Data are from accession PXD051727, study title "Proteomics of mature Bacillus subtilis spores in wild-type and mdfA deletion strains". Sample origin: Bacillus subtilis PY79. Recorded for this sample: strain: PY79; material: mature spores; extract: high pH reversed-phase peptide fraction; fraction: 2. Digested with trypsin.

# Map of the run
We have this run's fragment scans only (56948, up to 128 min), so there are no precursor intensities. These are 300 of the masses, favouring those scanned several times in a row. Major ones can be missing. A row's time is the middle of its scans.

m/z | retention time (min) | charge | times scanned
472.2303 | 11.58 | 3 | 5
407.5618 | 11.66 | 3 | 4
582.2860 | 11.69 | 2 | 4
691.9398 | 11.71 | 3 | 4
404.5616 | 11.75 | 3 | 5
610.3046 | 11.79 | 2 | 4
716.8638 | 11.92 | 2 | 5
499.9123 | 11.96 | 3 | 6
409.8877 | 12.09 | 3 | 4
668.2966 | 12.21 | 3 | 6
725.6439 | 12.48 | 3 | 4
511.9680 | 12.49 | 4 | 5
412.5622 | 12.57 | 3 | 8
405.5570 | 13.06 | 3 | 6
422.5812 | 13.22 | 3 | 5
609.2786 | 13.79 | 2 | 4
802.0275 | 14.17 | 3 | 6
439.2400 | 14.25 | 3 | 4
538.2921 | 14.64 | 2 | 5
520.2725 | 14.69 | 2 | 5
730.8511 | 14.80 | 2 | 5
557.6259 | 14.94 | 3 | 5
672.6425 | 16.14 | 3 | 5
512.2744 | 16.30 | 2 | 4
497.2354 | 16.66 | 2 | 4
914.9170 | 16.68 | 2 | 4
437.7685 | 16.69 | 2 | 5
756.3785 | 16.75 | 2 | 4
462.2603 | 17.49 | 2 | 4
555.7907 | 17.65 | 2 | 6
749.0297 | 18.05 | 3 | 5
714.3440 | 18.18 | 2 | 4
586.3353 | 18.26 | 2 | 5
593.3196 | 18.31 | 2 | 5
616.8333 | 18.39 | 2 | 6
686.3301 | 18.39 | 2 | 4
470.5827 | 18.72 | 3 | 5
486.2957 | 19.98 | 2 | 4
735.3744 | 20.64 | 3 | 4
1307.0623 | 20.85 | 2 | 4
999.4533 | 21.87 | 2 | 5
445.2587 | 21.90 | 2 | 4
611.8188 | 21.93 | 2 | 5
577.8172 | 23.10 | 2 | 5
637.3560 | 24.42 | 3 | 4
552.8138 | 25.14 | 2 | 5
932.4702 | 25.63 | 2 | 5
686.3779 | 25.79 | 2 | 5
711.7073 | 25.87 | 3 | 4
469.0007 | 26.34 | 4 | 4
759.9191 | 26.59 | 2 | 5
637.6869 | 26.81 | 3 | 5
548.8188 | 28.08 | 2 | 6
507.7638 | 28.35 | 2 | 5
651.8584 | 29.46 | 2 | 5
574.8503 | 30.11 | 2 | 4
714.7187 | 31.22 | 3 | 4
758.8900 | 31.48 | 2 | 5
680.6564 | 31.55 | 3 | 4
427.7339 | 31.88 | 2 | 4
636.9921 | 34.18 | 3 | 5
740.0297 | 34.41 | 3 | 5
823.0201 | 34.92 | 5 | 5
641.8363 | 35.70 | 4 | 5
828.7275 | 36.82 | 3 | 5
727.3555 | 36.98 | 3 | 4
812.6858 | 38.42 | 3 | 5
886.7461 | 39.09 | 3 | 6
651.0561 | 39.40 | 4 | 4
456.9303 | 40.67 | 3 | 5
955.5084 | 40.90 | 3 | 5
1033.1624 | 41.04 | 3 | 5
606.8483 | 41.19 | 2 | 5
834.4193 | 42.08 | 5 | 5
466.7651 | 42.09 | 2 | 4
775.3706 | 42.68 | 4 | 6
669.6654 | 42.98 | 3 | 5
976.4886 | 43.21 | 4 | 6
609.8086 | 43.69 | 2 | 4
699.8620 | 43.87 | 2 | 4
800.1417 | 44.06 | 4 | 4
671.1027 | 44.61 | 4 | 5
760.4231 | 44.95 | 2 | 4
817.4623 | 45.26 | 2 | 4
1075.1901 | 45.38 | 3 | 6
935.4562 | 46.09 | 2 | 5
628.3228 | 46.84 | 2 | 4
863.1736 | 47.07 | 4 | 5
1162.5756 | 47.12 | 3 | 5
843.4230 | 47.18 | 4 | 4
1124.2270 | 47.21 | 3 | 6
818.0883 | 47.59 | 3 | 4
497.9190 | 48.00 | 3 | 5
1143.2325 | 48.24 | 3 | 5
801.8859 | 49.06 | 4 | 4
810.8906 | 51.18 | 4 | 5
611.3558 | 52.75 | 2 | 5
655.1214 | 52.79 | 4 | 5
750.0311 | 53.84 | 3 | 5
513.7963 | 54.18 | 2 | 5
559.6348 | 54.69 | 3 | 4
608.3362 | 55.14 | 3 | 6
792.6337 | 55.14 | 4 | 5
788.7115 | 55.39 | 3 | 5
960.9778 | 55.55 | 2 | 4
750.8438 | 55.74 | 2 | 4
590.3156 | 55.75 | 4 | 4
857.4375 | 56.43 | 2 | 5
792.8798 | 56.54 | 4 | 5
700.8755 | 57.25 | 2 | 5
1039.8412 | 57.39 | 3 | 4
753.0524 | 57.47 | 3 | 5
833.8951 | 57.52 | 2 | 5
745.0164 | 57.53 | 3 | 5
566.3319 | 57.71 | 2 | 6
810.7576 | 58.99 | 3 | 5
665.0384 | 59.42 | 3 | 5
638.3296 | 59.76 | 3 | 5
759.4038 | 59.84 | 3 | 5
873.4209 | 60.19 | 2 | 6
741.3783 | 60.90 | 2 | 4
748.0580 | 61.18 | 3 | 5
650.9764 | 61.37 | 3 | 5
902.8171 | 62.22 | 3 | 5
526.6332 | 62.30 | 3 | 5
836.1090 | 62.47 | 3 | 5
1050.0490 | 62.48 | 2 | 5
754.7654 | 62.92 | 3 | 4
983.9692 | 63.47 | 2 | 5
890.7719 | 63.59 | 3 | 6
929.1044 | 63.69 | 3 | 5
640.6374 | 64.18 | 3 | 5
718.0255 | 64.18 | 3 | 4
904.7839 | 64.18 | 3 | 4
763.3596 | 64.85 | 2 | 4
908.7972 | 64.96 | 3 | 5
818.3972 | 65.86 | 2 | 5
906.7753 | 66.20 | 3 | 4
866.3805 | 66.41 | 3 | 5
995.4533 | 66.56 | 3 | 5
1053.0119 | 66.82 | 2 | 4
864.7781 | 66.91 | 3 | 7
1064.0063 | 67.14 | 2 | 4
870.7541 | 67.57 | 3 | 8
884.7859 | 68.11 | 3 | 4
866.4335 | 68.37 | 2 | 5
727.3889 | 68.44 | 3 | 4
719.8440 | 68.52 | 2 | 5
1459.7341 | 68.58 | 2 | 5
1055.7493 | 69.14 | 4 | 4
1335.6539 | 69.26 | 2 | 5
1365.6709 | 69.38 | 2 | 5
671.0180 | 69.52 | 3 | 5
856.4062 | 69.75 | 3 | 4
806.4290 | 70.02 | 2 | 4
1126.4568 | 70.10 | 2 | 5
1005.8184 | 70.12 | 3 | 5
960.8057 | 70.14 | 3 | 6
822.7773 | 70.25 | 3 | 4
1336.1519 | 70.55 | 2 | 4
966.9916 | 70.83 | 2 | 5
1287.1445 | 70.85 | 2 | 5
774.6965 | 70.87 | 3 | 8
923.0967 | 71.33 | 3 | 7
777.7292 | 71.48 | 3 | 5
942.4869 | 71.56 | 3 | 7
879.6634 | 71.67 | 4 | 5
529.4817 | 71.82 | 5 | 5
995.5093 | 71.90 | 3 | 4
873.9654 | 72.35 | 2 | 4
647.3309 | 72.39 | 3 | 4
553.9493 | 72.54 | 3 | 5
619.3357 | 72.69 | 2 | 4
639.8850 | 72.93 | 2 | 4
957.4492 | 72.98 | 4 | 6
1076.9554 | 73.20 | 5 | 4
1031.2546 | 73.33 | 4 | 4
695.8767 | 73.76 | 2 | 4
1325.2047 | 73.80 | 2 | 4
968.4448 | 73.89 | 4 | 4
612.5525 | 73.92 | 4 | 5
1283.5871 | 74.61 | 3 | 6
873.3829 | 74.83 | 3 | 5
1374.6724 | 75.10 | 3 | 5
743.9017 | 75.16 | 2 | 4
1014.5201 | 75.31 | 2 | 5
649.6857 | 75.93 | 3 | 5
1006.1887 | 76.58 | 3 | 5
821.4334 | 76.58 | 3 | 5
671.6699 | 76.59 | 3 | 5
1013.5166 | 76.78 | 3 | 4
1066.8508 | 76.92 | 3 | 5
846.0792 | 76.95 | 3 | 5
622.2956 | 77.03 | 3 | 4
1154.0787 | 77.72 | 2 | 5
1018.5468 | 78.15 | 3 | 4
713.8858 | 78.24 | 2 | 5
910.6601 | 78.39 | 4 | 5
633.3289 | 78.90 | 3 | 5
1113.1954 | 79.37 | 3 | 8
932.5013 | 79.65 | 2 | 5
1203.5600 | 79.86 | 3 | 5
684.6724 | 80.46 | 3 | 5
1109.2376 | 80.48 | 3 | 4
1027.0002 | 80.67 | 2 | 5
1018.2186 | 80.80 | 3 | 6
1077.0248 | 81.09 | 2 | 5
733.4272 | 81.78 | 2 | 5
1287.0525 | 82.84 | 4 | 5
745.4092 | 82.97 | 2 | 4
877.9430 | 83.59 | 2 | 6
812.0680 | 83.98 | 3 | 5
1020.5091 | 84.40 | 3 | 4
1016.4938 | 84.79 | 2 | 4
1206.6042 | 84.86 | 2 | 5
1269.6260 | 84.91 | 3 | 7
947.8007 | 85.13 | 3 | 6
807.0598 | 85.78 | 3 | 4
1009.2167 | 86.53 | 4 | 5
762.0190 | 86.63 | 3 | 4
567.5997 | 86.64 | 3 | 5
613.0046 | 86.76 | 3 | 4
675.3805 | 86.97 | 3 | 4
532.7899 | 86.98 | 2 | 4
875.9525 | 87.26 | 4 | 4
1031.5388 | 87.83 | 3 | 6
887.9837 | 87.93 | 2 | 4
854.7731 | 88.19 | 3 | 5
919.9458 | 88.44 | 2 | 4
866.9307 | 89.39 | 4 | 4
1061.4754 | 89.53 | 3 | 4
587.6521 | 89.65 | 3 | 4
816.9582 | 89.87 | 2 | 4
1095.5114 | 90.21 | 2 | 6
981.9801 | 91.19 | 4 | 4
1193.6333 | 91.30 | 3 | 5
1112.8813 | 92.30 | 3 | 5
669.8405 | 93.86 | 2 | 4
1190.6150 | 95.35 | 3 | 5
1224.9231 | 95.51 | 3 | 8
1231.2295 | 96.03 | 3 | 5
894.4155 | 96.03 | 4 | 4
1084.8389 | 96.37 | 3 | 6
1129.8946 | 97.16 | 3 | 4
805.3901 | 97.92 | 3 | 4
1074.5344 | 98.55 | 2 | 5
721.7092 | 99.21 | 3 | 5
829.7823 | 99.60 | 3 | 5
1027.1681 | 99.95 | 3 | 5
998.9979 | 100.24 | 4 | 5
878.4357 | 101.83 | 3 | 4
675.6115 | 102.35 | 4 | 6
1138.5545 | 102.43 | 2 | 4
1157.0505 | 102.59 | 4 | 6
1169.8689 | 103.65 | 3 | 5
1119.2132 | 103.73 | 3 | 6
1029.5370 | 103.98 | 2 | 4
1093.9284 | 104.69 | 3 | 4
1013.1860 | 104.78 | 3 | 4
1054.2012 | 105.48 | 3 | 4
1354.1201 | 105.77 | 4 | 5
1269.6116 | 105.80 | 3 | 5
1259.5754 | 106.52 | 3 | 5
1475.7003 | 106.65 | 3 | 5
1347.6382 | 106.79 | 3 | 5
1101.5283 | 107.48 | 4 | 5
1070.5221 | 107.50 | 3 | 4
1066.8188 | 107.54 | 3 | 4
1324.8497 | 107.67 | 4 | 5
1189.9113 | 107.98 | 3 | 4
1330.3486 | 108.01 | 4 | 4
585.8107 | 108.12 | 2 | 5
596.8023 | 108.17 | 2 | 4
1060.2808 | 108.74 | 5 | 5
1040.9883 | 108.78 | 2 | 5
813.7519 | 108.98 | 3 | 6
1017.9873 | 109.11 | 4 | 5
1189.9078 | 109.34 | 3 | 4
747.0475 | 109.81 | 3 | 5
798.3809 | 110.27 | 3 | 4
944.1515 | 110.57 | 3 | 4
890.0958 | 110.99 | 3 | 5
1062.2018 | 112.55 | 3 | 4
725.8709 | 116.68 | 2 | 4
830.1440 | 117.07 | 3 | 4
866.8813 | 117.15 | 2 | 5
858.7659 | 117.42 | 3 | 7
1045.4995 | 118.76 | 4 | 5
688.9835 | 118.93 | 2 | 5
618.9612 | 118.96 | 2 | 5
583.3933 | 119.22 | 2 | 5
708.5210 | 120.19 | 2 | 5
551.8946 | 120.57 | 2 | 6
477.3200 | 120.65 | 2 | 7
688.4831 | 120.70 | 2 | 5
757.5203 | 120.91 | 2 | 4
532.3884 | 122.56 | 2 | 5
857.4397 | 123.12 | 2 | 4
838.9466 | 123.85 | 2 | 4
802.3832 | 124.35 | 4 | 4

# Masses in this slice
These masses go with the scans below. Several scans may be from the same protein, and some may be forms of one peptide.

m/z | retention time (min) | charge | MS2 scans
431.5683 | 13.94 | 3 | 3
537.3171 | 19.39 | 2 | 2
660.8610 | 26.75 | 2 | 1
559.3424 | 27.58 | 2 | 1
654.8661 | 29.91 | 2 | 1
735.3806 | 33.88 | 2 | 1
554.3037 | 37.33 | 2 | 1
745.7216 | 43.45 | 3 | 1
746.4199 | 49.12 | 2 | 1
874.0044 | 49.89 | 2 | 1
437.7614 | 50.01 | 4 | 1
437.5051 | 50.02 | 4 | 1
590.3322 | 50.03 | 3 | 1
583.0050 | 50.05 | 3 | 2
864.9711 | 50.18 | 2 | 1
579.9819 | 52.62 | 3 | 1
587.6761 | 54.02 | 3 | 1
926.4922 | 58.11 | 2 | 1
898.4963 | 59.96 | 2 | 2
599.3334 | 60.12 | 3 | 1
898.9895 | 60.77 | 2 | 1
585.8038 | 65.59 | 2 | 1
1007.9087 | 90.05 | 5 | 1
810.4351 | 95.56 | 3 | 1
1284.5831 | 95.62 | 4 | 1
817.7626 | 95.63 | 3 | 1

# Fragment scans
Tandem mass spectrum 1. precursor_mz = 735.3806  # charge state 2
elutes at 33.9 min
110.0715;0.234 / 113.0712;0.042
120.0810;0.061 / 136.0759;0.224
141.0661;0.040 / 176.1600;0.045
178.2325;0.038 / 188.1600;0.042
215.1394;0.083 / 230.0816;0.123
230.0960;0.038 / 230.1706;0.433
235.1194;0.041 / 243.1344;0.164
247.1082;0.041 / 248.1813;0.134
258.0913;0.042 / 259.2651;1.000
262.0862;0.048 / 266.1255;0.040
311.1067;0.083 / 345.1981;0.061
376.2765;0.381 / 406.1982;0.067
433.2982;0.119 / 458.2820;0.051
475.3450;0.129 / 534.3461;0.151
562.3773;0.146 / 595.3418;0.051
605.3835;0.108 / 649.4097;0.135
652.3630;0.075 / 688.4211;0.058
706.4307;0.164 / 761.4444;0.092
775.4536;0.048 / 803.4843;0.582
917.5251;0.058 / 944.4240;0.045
Candidate: LEYM[+15.9949]NPGSSVK[+229.1629], 99%
Explained peaks: 136.0759 [Imm-Y], 215.1394 [a2], 230.1706 [whole tag], 243.1344 [b2], 376.2765 [y1], 406.1982 [b3], 475.3450 [y2], 562.3773 [y3], 649.4097 [y4], 688.4211 [y5-18], 706.4307 [y5], 803.4843 [y6], 917.5251 [y7]

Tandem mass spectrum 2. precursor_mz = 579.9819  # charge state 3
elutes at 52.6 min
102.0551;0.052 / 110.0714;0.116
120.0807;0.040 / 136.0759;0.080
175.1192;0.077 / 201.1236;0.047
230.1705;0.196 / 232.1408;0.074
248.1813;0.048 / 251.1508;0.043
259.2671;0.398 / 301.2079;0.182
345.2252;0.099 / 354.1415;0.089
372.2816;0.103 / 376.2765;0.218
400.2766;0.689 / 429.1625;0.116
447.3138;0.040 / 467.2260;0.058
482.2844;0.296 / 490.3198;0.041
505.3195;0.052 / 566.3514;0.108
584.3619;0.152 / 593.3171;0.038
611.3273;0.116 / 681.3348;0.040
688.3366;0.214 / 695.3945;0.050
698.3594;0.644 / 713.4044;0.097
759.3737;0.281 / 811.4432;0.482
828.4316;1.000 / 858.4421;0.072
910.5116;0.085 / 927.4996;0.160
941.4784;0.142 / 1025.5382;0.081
Candidate: [+229.1629]-AVPSEDVLSEHLGR, 99%
Explained peaks: 102.0551 [Imm-E], 110.0714 [Imm-H], 175.1192 [y1], 201.1236 [LS internal], 230.1705 [whole tag], 232.1408 [y2], 251.1508 [HL internal], 301.2079 [b1], 345.2252 [y3], 354.1415 [SEH internal], 372.2816 [a2], 400.2766 [b2], 429.1625 [PSED internal], 467.2260 [LSEH internal], 482.2844 [y4], 566.3514 [b4-18], 584.3619 [b4], 593.3171 [y5-18], 611.3273 [y5], 681.3348 [y6-17], 695.3945 [b5-18], 698.3594 [y6], 713.4044 [b5], 811.4432 [y7], 828.4316 [b6], 910.5116 [y8], 927.4996 [b7], 1025.5382 [y9]

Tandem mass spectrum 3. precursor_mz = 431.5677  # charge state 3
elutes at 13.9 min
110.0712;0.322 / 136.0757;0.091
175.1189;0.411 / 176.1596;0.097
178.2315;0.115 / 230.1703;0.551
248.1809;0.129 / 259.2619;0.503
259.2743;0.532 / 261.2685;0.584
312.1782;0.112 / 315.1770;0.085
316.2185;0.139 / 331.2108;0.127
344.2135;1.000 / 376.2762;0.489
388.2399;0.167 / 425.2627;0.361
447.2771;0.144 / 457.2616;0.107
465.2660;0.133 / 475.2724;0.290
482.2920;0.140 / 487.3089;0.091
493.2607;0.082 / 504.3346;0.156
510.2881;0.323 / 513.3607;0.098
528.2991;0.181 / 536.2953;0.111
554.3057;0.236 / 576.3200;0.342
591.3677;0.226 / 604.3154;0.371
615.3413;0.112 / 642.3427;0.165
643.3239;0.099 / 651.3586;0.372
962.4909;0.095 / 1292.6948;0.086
Candidate: [+229.1629]-NPSNPEIHR, 99%
Explained peaks: 110.0712 [Imm-H], 175.1189 [y1], 230.1703 [whole tag], 312.1782 [y2], 316.2185 [a1], 344.2135 [b1], 425.2627 [y3], 510.2881 [b3-18], 528.2991 [b3], 536.2953 [y4-18], 554.3057 [y4], 642.3427 [b4], 651.3586 [y5], 1292.6948 [parent]

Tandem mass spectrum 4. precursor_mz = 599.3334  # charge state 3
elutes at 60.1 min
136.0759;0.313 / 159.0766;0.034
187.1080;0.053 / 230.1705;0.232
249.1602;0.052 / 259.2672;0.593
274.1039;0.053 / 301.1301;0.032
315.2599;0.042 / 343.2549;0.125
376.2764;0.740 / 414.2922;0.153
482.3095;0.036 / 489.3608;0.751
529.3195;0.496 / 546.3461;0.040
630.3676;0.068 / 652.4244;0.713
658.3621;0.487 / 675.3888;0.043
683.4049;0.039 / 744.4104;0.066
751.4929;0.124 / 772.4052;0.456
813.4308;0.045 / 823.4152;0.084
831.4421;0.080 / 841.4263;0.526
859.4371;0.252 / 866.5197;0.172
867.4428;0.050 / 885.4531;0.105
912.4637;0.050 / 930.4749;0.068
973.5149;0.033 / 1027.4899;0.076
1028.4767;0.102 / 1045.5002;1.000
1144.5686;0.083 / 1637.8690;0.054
Candidate: [+229.1629]-LADENSADVYLK[+229.1629], 99%
Explained peaks: 136.0759 [Imm-Y], 159.0766 [SA internal], 230.1705 [whole tag], 274.1039 [SAD internal], 315.2599 [a1], 343.2549 [b1], 376.2764 [y1], 414.2922 [b2], 489.3608 [y2], 529.3195 [b3], 630.3676 [a4], 652.4244 [y3], 658.3621 [b4], 744.4104 [a5], 751.4929 [y4], 772.4052 [b5], 831.4421 [a6], 841.4263 [b6-18], 859.4371 [b6], 866.5197 [y5], 912.4637 [b7-18], 930.4749 [b7], 1027.4899 [b8-18], 1028.4767 [b8-17], 1045.5002 [b8], 1144.5686 [b9]

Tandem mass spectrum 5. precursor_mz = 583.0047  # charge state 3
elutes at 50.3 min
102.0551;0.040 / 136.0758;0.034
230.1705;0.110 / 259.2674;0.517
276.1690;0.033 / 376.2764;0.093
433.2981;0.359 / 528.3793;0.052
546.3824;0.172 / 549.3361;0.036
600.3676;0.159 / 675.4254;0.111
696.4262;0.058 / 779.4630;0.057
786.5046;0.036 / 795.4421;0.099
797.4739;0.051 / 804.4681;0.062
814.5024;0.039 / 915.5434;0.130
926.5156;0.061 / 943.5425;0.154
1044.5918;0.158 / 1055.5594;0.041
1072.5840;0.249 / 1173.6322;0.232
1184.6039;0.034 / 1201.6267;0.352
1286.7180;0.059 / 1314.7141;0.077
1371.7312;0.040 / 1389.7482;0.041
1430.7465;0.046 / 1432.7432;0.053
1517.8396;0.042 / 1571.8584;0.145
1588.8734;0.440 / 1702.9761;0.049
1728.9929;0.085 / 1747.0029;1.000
Candidate: [+229.1629]-VRDLTEEELGK[+229.1629], 99%
Explained peaks: 102.0551 [Imm-E], 230.1705 [whole tag], 376.2764 [y1], 433.2981 [y2], 546.3824 [y3], 600.3676 [b3], 675.4254 [y4], 696.4262 [b4-17], 786.5046 [a5], 797.4739 [b5-17], 804.4681 [y5], 814.5024 [b5], 915.5434 [a6], 926.5156 [b6-17], 943.5425 [b6], 1044.5918 [a7], 1055.5594 [b7-17], 1072.5840 [b7], 1173.6322 [a8], 1184.6039 [b8-17], 1201.6267 [b8], 1286.7180 [a9], 1314.7141 [b9], 1371.7312 [b10], 1747.0029 [parent]

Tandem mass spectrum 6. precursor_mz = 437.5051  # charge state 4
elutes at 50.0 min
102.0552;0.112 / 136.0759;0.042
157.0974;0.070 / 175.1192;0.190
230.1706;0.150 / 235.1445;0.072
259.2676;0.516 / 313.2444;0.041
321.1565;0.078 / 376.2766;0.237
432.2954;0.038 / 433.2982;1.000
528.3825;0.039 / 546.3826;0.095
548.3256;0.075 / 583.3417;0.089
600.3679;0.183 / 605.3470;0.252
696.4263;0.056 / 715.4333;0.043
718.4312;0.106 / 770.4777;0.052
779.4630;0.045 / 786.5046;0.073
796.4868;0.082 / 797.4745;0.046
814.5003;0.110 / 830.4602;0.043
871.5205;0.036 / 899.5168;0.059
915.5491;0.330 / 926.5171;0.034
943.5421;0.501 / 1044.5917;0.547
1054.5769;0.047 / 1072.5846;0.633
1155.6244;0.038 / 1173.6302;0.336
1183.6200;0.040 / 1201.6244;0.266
The same neutral mass as scan 5, in a different charge state and at about the same time. Recurring here: scan 5's b3, b5, b6, b7, b8, y1, y2 and y3.
Candidate: [+229.1629]-VRDLTEEELGK[+229.1629], 99%
Explained peaks: 102.0552 [Imm-E], 230.1706 [whole tag], 376.2766 [y1], 433.2982 [y2], 546.3826 [y3], 583.3417 [b3-17], 600.3679 [b3], 696.4263 [b4-17], 786.5046 [a5], 796.4868 [b5-18], 797.4745 [b5-17], 814.5003 [b5], 915.5491 [a6], 926.5171 [b6-17], 943.5421 [b6], 1044.5917 [a7], 1054.5769 [b7-18], 1072.5846 [b7], 1173.6302 [a8], 1183.6200 [b8-18], 1201.6244 [b8]

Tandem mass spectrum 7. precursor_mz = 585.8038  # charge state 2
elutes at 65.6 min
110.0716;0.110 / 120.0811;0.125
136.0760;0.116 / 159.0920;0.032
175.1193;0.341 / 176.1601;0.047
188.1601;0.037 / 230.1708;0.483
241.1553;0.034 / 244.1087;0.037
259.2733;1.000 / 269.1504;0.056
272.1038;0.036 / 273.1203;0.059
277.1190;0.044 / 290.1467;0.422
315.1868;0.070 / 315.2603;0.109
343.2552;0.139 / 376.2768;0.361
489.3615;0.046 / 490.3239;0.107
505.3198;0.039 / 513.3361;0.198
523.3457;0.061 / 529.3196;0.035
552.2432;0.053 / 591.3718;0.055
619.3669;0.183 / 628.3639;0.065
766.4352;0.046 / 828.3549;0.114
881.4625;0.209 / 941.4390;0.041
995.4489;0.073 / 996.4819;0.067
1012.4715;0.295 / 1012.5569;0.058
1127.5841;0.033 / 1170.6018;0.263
Candidate: [+229.1629]-IFEFDDR, 99%
Explained peaks: 120.0811 [Imm-F], 175.1193 [y1], 230.1708 [whole tag], 273.1203 [y2-17], 290.1467 [y2], 315.2603 [a1], 343.2552 [b1], 490.3239 [b2], 552.2432 [y4], 591.3718 [a3], 619.3669 [b3], 766.4352 [b4], 828.3549 [y6], 881.4625 [b5], 996.4819 [b6], 1170.6018 [parent]

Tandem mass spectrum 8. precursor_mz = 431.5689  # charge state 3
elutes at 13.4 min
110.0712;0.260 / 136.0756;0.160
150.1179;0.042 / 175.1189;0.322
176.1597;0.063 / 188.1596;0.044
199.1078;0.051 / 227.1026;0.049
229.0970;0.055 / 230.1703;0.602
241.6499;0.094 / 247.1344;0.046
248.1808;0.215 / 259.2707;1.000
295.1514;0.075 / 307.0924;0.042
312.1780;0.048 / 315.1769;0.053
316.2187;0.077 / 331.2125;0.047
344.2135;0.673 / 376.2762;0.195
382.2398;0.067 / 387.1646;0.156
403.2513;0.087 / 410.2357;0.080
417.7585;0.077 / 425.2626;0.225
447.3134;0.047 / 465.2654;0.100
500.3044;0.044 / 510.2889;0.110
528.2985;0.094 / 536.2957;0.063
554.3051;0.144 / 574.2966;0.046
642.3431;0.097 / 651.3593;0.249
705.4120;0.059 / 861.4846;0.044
The same precursor as scan 3. Shared peaks include that scan's b1, b3, b4, y1, y2, y3, y4 and y5.
Candidate: [+229.1629]-NPSNPEIHR, 99%
Explained peaks: 110.0712 [Imm-H], 175.1189 [y1], 199.1078 [PE-28 internal], 227.1026 [PE internal], 230.1703 [whole tag], 295.1514 [y2-17], 312.1780 [y2], 316.2187 [a1], 344.2135 [b1], 425.2626 [y3], 500.3044 [a3], 510.2889 [b3-18], 528.2985 [b3], 536.2957 [y4-18], 554.3051 [y4], 642.3431 [b4], 651.3593 [y5]

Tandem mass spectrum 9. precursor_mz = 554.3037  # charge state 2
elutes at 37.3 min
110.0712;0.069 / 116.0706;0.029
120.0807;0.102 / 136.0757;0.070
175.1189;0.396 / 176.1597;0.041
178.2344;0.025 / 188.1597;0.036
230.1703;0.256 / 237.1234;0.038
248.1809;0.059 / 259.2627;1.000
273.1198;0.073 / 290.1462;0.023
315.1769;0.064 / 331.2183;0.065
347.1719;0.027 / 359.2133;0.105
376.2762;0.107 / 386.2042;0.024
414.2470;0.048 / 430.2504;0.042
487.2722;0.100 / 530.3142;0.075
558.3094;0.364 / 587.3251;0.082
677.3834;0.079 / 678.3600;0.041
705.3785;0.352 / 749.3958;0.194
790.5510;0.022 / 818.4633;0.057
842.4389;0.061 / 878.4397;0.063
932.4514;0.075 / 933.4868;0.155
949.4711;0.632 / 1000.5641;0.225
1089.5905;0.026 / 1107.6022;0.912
Candidate: [+229.1629]-EAGAFIDR, 99%
Explained peaks: 120.0807 [Imm-F], 175.1189 [y1], 230.1703 [whole tag], 273.1198 [y2-17], 290.1462 [y2], 331.2183 [a1], 347.1719 [AGAF internal], 359.2133 [b1], 386.2042 [y3-17], 430.2504 [b2], 487.2722 [b3], 530.3142 [a4], 558.3094 [b4], 677.3834 [a5], 678.3600 [y6], 705.3785 [b5], 749.3958 [y7], 818.4633 [b6], 933.4868 [b7], 1107.6022 [parent]

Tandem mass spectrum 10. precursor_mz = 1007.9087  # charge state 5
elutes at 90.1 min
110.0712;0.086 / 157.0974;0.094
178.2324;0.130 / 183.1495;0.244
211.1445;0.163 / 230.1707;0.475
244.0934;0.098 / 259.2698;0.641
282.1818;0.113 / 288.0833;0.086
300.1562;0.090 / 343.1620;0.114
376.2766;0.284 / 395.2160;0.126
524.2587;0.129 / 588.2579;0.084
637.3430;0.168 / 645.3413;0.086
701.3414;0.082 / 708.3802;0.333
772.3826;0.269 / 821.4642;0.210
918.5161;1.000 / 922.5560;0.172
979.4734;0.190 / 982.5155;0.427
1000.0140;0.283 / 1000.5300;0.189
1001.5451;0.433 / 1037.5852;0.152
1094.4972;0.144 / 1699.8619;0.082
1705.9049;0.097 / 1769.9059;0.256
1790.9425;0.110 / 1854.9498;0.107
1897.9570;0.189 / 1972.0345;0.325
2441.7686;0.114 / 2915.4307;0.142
Candidate: none found

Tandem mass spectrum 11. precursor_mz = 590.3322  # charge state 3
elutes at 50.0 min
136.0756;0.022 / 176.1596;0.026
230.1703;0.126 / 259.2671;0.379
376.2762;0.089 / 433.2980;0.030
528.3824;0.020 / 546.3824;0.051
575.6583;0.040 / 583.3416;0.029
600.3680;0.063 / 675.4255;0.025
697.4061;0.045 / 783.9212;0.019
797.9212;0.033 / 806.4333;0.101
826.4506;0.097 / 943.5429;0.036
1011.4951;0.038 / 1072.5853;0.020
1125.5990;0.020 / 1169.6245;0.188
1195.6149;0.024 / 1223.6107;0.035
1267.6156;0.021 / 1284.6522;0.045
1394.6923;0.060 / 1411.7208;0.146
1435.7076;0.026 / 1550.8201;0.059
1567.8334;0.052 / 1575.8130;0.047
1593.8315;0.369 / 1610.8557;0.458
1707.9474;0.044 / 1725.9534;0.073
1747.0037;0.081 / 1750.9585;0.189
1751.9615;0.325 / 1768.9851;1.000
Relative to scan 5, the neutral mass is about 21.98 Da heavier. Recurring here: that scan's b3, b6, b7, y1, y2 and y3. Shifted by that mass: scan 5's b8 to 1223.6107, y4 to 697.4061, y5 to 826.4506.
Candidate: [+229.1629]-VRDLTEEELGK[+229.1629] + a sodium ion in place of a proton (+21.982 Da) (site open), 90%
Explained peaks: 230.1703 [whole tag], 376.2762 [y1], 433.2980 [y2], 546.3824 [y3], 583.3416 [b3-17], 600.3680 [b3], 697.4061 [y4], 826.4506 [y5], 943.5429 [b6], 1072.5853 [b7], 1169.6245 [y8], 1195.6149 [a8], 1223.6107 [b8], 1267.6156 [y9-17], 1284.6522 [y9], 1768.9851 [parent]

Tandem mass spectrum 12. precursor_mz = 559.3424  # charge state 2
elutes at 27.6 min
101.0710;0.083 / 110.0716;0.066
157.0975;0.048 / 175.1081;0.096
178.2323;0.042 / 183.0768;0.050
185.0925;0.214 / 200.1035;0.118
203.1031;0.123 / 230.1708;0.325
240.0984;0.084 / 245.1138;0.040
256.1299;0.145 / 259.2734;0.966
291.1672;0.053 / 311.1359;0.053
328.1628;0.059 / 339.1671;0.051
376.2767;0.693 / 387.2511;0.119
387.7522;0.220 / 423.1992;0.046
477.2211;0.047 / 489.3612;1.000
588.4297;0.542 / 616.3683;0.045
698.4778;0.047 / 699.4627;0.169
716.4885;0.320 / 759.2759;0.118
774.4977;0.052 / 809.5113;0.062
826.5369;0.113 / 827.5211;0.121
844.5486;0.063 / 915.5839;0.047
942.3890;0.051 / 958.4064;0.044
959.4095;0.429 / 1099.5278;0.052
Candidate: TTAQQVLK[+229.1629], 99%
Explained peaks: 101.0710 [Imm-Q], 175.1081 [a2], 185.0925 [b2-18], 200.1035 [AQ internal], 203.1031 [b2], 230.1708 [whole tag], 256.1299 [b3-18], 328.1628 [AQQ internal], 376.2767 [y1], 489.3612 [y2], 588.4297 [y3], 698.4778 [y4-18], 699.4627 [y4-17], 716.4885 [y4], 827.5211 [y5-17], 844.5486 [y5], 915.5839 [y6]

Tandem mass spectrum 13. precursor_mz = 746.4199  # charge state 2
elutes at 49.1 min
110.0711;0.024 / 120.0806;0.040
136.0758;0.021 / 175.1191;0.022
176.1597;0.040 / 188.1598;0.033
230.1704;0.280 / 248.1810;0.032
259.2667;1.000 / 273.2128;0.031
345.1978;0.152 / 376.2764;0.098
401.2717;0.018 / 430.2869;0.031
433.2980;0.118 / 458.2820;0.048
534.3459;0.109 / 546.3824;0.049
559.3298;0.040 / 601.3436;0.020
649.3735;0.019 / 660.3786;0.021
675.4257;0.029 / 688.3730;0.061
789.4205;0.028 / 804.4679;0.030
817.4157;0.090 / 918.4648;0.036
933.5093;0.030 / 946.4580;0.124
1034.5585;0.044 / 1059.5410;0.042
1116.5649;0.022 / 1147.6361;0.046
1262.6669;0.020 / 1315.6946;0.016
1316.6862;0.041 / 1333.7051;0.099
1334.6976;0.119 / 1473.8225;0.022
Relative to scan 6, this peptide measures about 255.17 Da lighter. The peaks in common include scan 6's y1, y2 and y3. Shifted by that mass: scan 6's b3 to 345.1978 (b1 here), b5 to 559.3298 (b3 here), b6 to 688.3730 (b4 here), b7 to 817.4157 (b5 here), b8 to 946.4580 (b6 here).
Candidate: [+229.1629]-DLTEEELGK[+229.1629], 99%
Explained peaks: 230.1704 [whole tag], 345.1978 [b1], 376.2764 [y1], 430.2869 [a2], 433.2980 [y2], 458.2820 [b2], 546.3824 [y3], 559.3298 [b3], 660.3786 [a4], 675.4257 [y4], 688.3730 [b4], 789.4205 [a5], 804.4679 [y5], 817.4157 [b5], 918.4648 [a6], 933.5093 [y6], 946.4580 [b6], 1034.5585 [y7], 1059.5410 [b7], 1116.5649 [b8], 1147.6361 [y8]

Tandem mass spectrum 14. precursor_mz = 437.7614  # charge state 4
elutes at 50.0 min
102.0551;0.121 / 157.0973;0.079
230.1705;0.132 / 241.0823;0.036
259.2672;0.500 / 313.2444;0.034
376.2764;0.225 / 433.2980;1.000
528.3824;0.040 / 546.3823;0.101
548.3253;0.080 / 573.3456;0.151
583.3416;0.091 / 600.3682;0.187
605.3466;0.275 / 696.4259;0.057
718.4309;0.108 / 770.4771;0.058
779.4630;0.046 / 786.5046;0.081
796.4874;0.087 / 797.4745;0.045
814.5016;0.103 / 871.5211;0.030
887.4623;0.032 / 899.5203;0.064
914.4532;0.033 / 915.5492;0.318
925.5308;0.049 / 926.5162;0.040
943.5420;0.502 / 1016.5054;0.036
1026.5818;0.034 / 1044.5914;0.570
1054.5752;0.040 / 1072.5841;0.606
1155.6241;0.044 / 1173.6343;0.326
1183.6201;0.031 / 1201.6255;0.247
Candidate: [+229.1629]-VRDLTEEELGK[+229.1629] as its M+1 isotope, 90%
Explained peaks: 102.0551 [Imm-E], 230.1705 [whole tag], 376.2764 [y1], 433.2980 [y2], 546.3823 [y3], 583.3416 [b3-17], 600.3682 [b3], 696.4259 [b4-17], 786.5046 [a5], 796.4874 [b5-18], 797.4745 [b5-17], 814.5016 [b5], 915.5492 [a6], 925.5308 [b6-18], 926.5162 [b6-17], 943.5420 [b6], 1044.5914 [a7], 1054.5752 [b7-18], 1072.5841 [b7], 1173.6343 [a8], 1183.6201 [b8-18], 1201.6255 [b8]

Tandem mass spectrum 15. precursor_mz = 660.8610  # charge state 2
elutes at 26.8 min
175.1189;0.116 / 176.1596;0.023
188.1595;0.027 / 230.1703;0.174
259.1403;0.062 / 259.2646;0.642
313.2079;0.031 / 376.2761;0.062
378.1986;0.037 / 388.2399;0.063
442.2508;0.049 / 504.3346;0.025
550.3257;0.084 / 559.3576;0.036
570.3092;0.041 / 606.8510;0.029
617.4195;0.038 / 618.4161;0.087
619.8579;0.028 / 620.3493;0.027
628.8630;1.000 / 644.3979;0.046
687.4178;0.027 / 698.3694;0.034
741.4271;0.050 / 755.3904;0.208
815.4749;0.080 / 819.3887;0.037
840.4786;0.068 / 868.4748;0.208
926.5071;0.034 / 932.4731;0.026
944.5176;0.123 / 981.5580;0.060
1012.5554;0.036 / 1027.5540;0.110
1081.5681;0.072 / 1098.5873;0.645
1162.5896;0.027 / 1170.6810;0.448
Candidate: [+229.1629]-M[+15.9949]EQQGLITR, 90%
Explained peaks: 175.1189 [y1], 230.1703 [whole tag], 259.1403 [y2-17], 442.2508 [b2-64], 559.3576 [y5], 570.3092 [b3-64], 628.8630 [parent-64(2+)], 687.4178 [y6], 698.3694 [b4-64], 755.3904 [b5-64], 815.4749 [y7], 819.3887 [b5], 868.4748 [b6-64], 926.5071 [y8-18], 932.4731 [b6], 944.5176 [y8], 981.5580 [b7-64], 1027.5540 [b7-18]

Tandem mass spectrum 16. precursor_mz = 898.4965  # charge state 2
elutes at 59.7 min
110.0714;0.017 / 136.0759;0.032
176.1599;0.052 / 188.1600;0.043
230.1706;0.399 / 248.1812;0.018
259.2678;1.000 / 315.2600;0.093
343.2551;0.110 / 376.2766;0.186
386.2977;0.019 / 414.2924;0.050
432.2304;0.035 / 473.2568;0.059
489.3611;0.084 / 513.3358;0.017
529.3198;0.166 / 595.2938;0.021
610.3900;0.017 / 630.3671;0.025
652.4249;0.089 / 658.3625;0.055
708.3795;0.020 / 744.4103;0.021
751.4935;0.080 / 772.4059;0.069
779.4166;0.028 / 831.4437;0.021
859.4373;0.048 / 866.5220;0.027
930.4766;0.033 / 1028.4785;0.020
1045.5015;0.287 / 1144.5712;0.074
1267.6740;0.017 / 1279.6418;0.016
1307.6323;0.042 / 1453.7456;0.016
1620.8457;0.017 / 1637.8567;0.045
Same neutral mass as scan 4, in a different charge state and at about the same time. Recurring here: that scan's b7, b8, b9, y1, y2, y3, y4 and y5.
Candidate: [+229.1629]-LADENSADVYLK[+229.1629], 99%
Explained peaks: 136.0759 [Imm-Y], 230.1706 [whole tag], 315.2600 [a1], 343.2551 [b1], 376.2766 [y1], 386.2977 [a2], 414.2924 [b2], 489.3611 [y2], 529.3198 [b3], 630.3671 [a4], 652.4249 [y3], 658.3625 [b4], 744.4103 [a5], 751.4935 [y4], 772.4059 [b5], 831.4437 [a6], 859.4373 [b6], 866.5220 [y5], 930.4766 [b7], 1028.4785 [b8-17], 1045.5015 [b8], 1144.5712 [b9], 1267.6740 [y9], 1279.6418 [a10], 1307.6323 [b10], 1453.7456 [y11]

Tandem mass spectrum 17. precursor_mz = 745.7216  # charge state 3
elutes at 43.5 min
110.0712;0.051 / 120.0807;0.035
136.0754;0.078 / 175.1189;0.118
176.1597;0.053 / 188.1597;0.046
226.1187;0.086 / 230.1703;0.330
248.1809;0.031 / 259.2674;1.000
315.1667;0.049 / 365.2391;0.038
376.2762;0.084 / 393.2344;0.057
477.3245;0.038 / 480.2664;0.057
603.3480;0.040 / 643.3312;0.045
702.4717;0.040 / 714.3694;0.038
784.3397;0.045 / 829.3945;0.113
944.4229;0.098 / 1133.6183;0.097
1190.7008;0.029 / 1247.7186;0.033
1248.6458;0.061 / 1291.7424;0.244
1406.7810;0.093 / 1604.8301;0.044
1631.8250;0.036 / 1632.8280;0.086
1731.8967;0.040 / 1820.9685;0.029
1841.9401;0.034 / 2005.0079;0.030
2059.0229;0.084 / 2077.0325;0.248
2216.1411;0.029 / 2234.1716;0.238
Candidate: unidentified

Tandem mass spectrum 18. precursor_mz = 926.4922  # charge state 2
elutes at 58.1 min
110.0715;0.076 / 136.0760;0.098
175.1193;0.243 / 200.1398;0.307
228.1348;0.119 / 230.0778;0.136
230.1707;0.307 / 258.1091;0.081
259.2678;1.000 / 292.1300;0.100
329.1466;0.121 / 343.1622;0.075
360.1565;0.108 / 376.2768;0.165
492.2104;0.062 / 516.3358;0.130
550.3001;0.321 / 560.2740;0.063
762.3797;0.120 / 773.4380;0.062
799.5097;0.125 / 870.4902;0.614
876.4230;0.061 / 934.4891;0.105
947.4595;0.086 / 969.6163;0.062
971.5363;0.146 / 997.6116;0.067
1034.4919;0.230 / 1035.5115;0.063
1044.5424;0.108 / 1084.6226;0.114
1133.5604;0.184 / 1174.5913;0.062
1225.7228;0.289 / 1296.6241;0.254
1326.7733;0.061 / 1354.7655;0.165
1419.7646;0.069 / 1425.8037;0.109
Candidate: AYGAELVLTPGAEGM[+15.9949]K[+229.1629], 45%; AYGAELVLTP[+15.9949]GAEGMK[+229.1629], 10%; something else, 45%
The fragments leave the site open.
Explained peaks (top candidate): 136.0760 [Imm-Y], 230.1707 [whole tag], 292.1300 [b3], 376.2768 [y1], 492.2104 [b5], 516.3358 [y3-64], 773.4380 [y6-64], 870.4902 [y7-64], 934.4891 [y7], 971.5363 [y8-64], 1084.6226 [y9-64]

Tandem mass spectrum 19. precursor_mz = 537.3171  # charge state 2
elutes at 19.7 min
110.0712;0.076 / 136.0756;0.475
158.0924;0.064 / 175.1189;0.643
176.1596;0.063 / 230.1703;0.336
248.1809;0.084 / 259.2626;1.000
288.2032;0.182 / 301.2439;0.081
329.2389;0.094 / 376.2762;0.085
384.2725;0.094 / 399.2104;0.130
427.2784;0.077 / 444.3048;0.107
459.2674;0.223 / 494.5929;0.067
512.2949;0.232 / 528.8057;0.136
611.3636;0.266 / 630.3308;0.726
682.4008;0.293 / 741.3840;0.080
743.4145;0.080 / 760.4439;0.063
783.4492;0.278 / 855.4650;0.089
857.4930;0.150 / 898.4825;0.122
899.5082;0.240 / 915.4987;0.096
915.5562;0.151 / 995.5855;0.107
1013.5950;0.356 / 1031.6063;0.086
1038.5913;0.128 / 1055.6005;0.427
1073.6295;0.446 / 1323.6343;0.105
Candidate: [+229.1629]-VEGDLRR, 85%; something else, 15%
Explained peaks: 158.0924 [y1-17], 175.1189 [y1], 230.1703 [whole tag], 301.2439 [a1], 329.2389 [b1], 427.2784 [y3-17], 444.3048 [y3], 528.8057 [parent-17(2+)], 630.3308 [b4], 743.4145 [b5], 899.5082 [b6], 1073.6295 [parent]

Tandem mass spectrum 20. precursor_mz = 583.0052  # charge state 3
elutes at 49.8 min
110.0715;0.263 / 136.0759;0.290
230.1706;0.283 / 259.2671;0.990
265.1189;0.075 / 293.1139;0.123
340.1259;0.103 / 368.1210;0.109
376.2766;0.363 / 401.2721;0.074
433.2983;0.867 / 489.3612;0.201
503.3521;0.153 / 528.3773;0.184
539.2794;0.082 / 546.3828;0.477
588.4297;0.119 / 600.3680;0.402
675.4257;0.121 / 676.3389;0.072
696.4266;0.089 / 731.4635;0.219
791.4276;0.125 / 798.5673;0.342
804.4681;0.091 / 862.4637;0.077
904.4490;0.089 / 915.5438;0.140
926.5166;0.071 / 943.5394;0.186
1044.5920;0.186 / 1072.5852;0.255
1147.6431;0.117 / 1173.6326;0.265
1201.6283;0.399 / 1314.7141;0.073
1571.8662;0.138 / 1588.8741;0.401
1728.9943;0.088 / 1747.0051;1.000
The same precursor as scan 5. Shared peaks include scan 5's b7, b8, b9, y1, y2, y3, y4 and y5.
Candidate: [+229.1629]-VRDLTEEELGK[+229.1629], 99%
Explained peaks: 230.1706 [whole tag], 376.2766 [y1], 433.2983 [y2], 546.3828 [y3], 600.3680 [b3], 675.4257 [y4], 696.4266 [b4-17], 804.4681 [y5], 915.5438 [a6], 926.5166 [b6-17], 943.5394 [b6], 1044.5920 [a7], 1072.5852 [b7], 1147.6431 [y8], 1173.6326 [a8], 1201.6283 [b8], 1314.7141 [b9], 1747.0051 [parent]

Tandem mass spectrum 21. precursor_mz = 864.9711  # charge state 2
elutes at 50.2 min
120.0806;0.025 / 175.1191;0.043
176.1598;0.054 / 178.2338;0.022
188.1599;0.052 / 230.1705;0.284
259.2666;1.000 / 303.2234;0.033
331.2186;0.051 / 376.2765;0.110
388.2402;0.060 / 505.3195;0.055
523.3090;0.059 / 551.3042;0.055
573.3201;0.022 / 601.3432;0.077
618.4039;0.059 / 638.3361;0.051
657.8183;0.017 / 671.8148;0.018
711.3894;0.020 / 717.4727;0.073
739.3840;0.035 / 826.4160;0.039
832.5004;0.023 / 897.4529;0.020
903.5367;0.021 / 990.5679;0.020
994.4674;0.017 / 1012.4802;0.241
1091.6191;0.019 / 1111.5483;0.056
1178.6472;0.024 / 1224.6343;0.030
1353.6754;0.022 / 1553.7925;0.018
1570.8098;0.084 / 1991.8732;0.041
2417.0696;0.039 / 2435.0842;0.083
Candidate: [+229.1629]-TGYSTSADVLEK[+229.1629], 99%
Explained peaks: 230.1705 [whole tag], 303.2234 [a1], 331.2186 [b1], 376.2765 [y1], 388.2402 [b2], 505.3195 [y2], 523.3090 [a3], 551.3042 [b3], 618.4039 [y3], 638.3361 [b4], 711.3894 [a5], 717.4727 [y4], 739.3840 [b5], 826.4160 [b6], 832.5004 [y5], 897.4529 [b7], 903.5367 [y6], 990.5679 [y7], 994.4674 [b8-18], 1012.4802 [b8], 1091.6191 [y8], 1111.5483 [b9], 1178.6472 [y9], 1224.6343 [b10], 1353.6754 [b11]

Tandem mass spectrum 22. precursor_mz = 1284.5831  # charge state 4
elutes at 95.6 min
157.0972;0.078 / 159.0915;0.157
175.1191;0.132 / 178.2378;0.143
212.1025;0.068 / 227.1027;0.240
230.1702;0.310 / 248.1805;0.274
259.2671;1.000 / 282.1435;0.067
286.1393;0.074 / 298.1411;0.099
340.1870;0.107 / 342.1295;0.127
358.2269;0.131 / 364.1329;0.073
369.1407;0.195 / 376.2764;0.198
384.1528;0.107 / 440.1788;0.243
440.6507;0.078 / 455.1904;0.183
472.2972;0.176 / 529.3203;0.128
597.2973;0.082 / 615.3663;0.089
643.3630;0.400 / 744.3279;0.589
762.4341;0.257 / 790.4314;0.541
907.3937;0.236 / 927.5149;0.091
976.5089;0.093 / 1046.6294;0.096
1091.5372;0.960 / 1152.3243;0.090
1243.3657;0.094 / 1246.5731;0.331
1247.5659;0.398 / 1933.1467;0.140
Candidate: unassigned

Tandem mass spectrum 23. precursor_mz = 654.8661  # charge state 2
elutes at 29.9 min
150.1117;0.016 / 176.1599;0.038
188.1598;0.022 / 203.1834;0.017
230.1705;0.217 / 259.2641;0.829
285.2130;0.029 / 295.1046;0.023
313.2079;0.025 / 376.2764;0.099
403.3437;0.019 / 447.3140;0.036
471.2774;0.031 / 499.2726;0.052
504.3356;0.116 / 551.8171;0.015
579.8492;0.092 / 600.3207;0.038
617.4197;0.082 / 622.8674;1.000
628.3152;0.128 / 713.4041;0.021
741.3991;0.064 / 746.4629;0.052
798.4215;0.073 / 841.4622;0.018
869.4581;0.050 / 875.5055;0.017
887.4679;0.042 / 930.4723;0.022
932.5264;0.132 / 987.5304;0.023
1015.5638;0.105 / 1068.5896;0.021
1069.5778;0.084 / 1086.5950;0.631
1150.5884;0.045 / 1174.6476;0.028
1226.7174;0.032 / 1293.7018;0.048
Candidate: [+229.1629]-M[+15.9949]GEELGAK[+229.1629], 90%
Explained peaks: 230.1705 [whole tag], 376.2764 [y1], 447.3140 [y2], 499.2726 [b3-64], 504.3356 [y3], 617.4197 [y4], 622.8674 [parent-64(2+)], 628.3152 [b4-64], 741.3991 [b5-64], 746.4629 [y5], 798.4215 [b6-64], 869.4581 [b7-64], 875.5055 [y6], 932.5264 [y7]

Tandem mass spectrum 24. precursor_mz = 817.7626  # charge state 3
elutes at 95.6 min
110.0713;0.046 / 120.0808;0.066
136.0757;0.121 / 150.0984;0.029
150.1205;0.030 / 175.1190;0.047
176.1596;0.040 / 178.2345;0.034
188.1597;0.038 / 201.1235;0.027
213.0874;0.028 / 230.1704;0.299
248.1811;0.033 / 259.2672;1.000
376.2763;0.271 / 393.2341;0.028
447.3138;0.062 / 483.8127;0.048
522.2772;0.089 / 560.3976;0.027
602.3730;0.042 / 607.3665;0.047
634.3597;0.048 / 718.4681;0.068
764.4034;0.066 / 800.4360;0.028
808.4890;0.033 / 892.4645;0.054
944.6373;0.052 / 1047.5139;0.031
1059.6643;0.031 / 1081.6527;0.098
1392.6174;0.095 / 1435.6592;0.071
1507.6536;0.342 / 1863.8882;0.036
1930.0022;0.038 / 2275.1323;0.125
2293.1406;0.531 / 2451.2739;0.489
Candidate: [+229.1629]-YELEQYEADDIIGTLAK[+229.1629] + a sodium ion in place of a proton (+21.982 Da) (site open), 90%
Explained peaks: 136.0757 [Imm-Y], 230.1704 [whole tag], 376.2763 [y1], 393.2341 [b1], 447.3138 [y2], 522.2772 [b2], 560.3976 [y3], 607.3665 [a3], 634.3597 [y10(2+)], 718.4681 [y5], 764.4034 [b4], 892.4645 [b5], 944.6373 [y7], 1059.6643 [y8], 1392.6174 [b9], 1507.6536 [b10], 1930.0022 [y15], 2451.2739 [parent]

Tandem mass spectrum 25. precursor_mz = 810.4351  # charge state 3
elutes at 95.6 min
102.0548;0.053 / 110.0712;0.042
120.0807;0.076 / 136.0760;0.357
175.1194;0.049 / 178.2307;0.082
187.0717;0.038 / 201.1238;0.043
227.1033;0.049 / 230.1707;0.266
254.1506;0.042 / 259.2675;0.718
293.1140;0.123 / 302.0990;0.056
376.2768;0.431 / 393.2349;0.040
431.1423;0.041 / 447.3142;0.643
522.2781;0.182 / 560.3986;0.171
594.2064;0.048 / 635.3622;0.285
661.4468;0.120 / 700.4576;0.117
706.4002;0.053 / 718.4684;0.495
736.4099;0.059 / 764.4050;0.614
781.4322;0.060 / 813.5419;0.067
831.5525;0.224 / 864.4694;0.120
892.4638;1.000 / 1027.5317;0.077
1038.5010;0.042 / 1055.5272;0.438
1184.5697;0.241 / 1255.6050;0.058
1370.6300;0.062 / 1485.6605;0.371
Against scan 24, this peptide measures about 21.98 Da lighter. The peaks in common include that scan's b1, b2, b4, b5, y1, y2, y3 and y5. Shifted by that mass: that scan's b9 to 1370.6300, b10 to 1485.6605.
Candidate: [+229.1629]-YELEQYEADDIIGTLAK[+229.1629], 99%
Explained peaks: 102.0548 [Imm-E], 136.0760 [Imm-Y], 187.0717 [AD internal], 230.1707 [whole tag], 293.1140 [YE internal], 302.0990 [ADD internal], 376.2768 [y1], 393.2349 [b1], 431.1423 [EADD internal], 447.3142 [y2], 522.2781 [b2], 560.3986 [y3], 635.3622 [b3], 661.4468 [y4], 700.4576 [y5-18], 718.4684 [y5], 736.4099 [a4], 764.4050 [b4], 813.5419 [y6-18], 831.5525 [y6], 864.4694 [a5], 892.4638 [b5], 1027.5317 [a6], 1038.5010 [b6-17], 1055.5272 [b6], 1184.5697 [b7], 1255.6050 [b8], 1370.6300 [b9], 1485.6605 [b10]

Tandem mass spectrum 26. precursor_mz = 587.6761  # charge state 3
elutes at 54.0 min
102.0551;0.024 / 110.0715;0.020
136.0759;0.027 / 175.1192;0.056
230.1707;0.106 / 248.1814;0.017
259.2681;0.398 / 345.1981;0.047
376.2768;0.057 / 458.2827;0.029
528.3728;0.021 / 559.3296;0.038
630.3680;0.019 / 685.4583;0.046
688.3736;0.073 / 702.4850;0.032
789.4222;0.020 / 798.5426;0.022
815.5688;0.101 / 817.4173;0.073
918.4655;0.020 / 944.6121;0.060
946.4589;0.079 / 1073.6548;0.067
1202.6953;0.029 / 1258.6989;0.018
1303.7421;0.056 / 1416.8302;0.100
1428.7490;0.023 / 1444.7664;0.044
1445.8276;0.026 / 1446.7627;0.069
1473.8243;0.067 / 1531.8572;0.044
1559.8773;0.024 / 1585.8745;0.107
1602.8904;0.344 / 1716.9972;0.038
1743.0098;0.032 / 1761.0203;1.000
Against scan 13, the neutral mass is about 269.18 Da heavier. The peaks in common include scan 13's b1, b2, b3, b4, b5 and b6. Shifted by that mass: scan 13's y2 to 702.4850 (y4 here), y3 to 815.5688 (y5 here), y4 to 944.6121 (y6 here), y5 to 1073.6548 (y7 here), y6 to 1202.6953 (y8 here).
Candidate: [+229.1629]-DLTEEELGK[+229.1629]IR, 99%
Explained peaks: 102.0551 [Imm-E], 175.1192 [y1], 230.1707 [whole tag], 345.1981 [b1], 458.2827 [b2], 528.3728 [LGK[+229.1629] internal], 559.3296 [b3], 685.4583 [y4-17], 688.3736 [b4], 702.4850 [y4], 789.4222 [a5], 798.5426 [y5-17], 815.5688 [y5], 817.4173 [b5], 918.4655 [a6], 944.6121 [y6], 946.4589 [b6], 1073.6548 [y7], 1202.6953 [y8], 1303.7421 [y9], 1416.8302 [y10], 1445.8276 [a9], 1473.8243 [b9], 1761.0203 [parent]

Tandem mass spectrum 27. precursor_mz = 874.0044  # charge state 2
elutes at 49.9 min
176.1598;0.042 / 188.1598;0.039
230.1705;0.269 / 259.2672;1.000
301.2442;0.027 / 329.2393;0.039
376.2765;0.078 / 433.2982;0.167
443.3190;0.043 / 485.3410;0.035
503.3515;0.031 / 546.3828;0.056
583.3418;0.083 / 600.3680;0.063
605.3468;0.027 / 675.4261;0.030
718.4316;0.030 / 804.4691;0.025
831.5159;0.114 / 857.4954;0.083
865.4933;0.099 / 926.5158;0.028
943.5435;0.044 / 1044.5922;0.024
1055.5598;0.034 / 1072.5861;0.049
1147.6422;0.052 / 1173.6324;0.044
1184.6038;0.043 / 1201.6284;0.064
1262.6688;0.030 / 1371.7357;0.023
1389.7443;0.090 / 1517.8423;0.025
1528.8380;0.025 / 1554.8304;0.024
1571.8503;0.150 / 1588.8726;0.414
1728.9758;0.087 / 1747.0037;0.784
The same neutral mass as scan 20, at another charge and at about the same time. The peaks in common include that scan's b7, b8, y1, y2, y3, y4, y5 and y8.
Candidate: [+229.1629]-VRDLTEEELGK[+229.1629], 99%
Explained peaks: 230.1705 [whole tag], 301.2442 [a1], 329.2393 [b1], 376.2765 [y1], 433.2982 [y2], 485.3410 [b2], 546.3828 [y3], 583.3418 [b3-17], 600.3680 [b3], 675.4261 [y4], 804.4691 [y5], 865.4933 [parent-17(2+)], 926.5158 [b6-17], 943.5435 [b6], 1044.5922 [a7], 1055.5598 [b7-17], 1072.5861 [b7], 1147.6422 [y8], 1173.6324 [a8], 1184.6038 [b8-17], 1201.6284 [b8], 1262.6688 [y9], 1371.7357 [b10], 1747.0037 [parent]

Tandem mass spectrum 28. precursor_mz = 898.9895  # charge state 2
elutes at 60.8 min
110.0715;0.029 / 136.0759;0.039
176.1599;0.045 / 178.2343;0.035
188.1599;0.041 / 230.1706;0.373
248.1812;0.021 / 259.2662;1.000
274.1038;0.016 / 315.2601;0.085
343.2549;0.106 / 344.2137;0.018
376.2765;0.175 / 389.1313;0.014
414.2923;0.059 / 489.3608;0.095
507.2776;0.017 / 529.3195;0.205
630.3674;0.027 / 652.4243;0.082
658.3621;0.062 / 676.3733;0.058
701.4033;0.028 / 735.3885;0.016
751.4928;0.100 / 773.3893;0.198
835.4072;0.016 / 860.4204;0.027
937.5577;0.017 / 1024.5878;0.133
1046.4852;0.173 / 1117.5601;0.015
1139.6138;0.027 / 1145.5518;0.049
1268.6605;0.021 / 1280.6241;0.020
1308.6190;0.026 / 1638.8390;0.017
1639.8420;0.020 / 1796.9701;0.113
Compared with scan 16, the neutral mass is about 0.99 Da heavier. The peaks in common include scan 16's b1, b2, b3, b4, y1, y2, y3 and y4. Shifted by that mass: scan 16's b5 to 773.3893, b6 to 860.4204, b8 to 1046.4852, b9 to 1145.5518, b10 to 1308.6190.
Candidate: [+229.1629]-LADEN[+0.9840]SADVYLK[+229.1629], 99%
Explained peaks: 136.0759 [Imm-Y], 230.1706 [whole tag], 274.1038 [N[+0.9840]SA internal], 315.2601 [a1], 343.2549 [b1], 376.2765 [y1], 389.1313 [N[+0.9840]SAD internal], 414.2923 [b2], 489.3608 [y2], 529.3195 [b3], 630.3674 [a4], 652.4243 [y3], 658.3621 [b4], 751.4928 [y4], 773.3893 [b5], 860.4204 [b6], 937.5577 [y6], 1024.5878 [y7], 1046.4852 [b8], 1117.5601 [a9], 1139.6138 [y8], 1145.5518 [b9], 1268.6605 [y9], 1280.6241 [a10], 1308.6190 [b10], 1796.9701 [parent]

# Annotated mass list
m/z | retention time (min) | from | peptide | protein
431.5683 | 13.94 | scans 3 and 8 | [+229.1629]-NPSNPEIHR | cysK
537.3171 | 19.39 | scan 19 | [+229.1629]-VEGDLRR | rpsM
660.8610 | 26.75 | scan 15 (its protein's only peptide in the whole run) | [+229.1629]-M[+15.9949]EQQGLITR | ohrR (rests on one peptide)
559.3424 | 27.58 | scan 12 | TTAQQVLK[+229.1629] | rpsM
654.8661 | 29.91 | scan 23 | [+229.1629]-M[+15.9949]GEELGAK[+229.1629] | polA
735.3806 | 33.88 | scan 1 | LEYM[+15.9949]NPGSSVK[+229.1629] | cysK
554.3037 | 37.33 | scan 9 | [+229.1629]-EAGAFIDR | polA
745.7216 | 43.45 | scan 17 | unknown | -
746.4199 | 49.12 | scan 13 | [+229.1629]-DLTEEELGK[+229.1629] | rpsM
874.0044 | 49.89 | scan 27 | [+229.1629]-VRDLTEEELGK[+229.1629] | rpsM
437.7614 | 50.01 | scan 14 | [+229.1629]-VRDLTEEELGK[+229.1629] as its M+1 isotope | rpsM
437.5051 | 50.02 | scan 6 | [+229.1629]-VRDLTEEELGK[+229.1629] | rpsM
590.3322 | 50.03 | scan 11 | [+229.1629]-VRDLTEEELGK[+229.1629] plus a sodium ion in place of a proton (+21.982 Da), site not determined | rpsM
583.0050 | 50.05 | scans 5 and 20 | [+229.1629]-VRDLTEEELGK[+229.1629] | rpsM
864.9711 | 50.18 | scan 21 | [+229.1629]-TGYSTSADVLEK[+229.1629] | polA
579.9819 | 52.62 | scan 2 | [+229.1629]-AVPSEDVLSEHLGR | polA
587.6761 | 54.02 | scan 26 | [+229.1629]-DLTEEELGK[+229.1629]IR | rpsM
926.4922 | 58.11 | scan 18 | AYGAELVLTPGAEGM[+15.9949]K[+229.1629] (only a guess) | cysK, if the peptide is right
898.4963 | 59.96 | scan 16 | [+229.1629]-LADENSADVYLK[+229.1629] | cysK
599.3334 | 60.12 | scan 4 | [+229.1629]-LADENSADVYLK[+229.1629] | cysK
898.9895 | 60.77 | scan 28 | [+229.1629]-LADEN[+0.9840]SADVYLK[+229.1629] | cysK
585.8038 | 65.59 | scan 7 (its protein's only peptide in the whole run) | [+229.1629]-IFEFDDR | yhdP (rests on one peptide)
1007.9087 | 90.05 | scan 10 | unknown | -
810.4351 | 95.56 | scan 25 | [+229.1629]-YELEQYEADDIIGTLAK[+229.1629] | polA
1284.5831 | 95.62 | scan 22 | unknown | -
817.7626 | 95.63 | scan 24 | [+229.1629]-YELEQYEADDIIGTLAK[+229.1629] + a sodium ion in place of a proton (+21.982 Da) (site open) | polA

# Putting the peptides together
- Scans 1, 3, 4, 8, 16 and 28: 3 peptides of Cysteine synthase (cysK, P37887). These scans cover residues 23-45 and 147-155 of its 308 residues. Scan 18 may belong here too.
- Scans 2, 9, 21, 23, 24 and 25: 5 peptides of DNA polymerase I (polA, O34996). These scans cover residues 105-121, 440-453, 507-514, 556-567 and 735-742 of its 880 residues.
- Scans 5, 6, 11, 12, 13, 14, 19, 20, 26 and 27: 5 peptides of Small ribosomal subunit protein uS13 (rpsM, P20282). These scans cover residues 28-35, 45-57 and 65-71 of its 121 residues.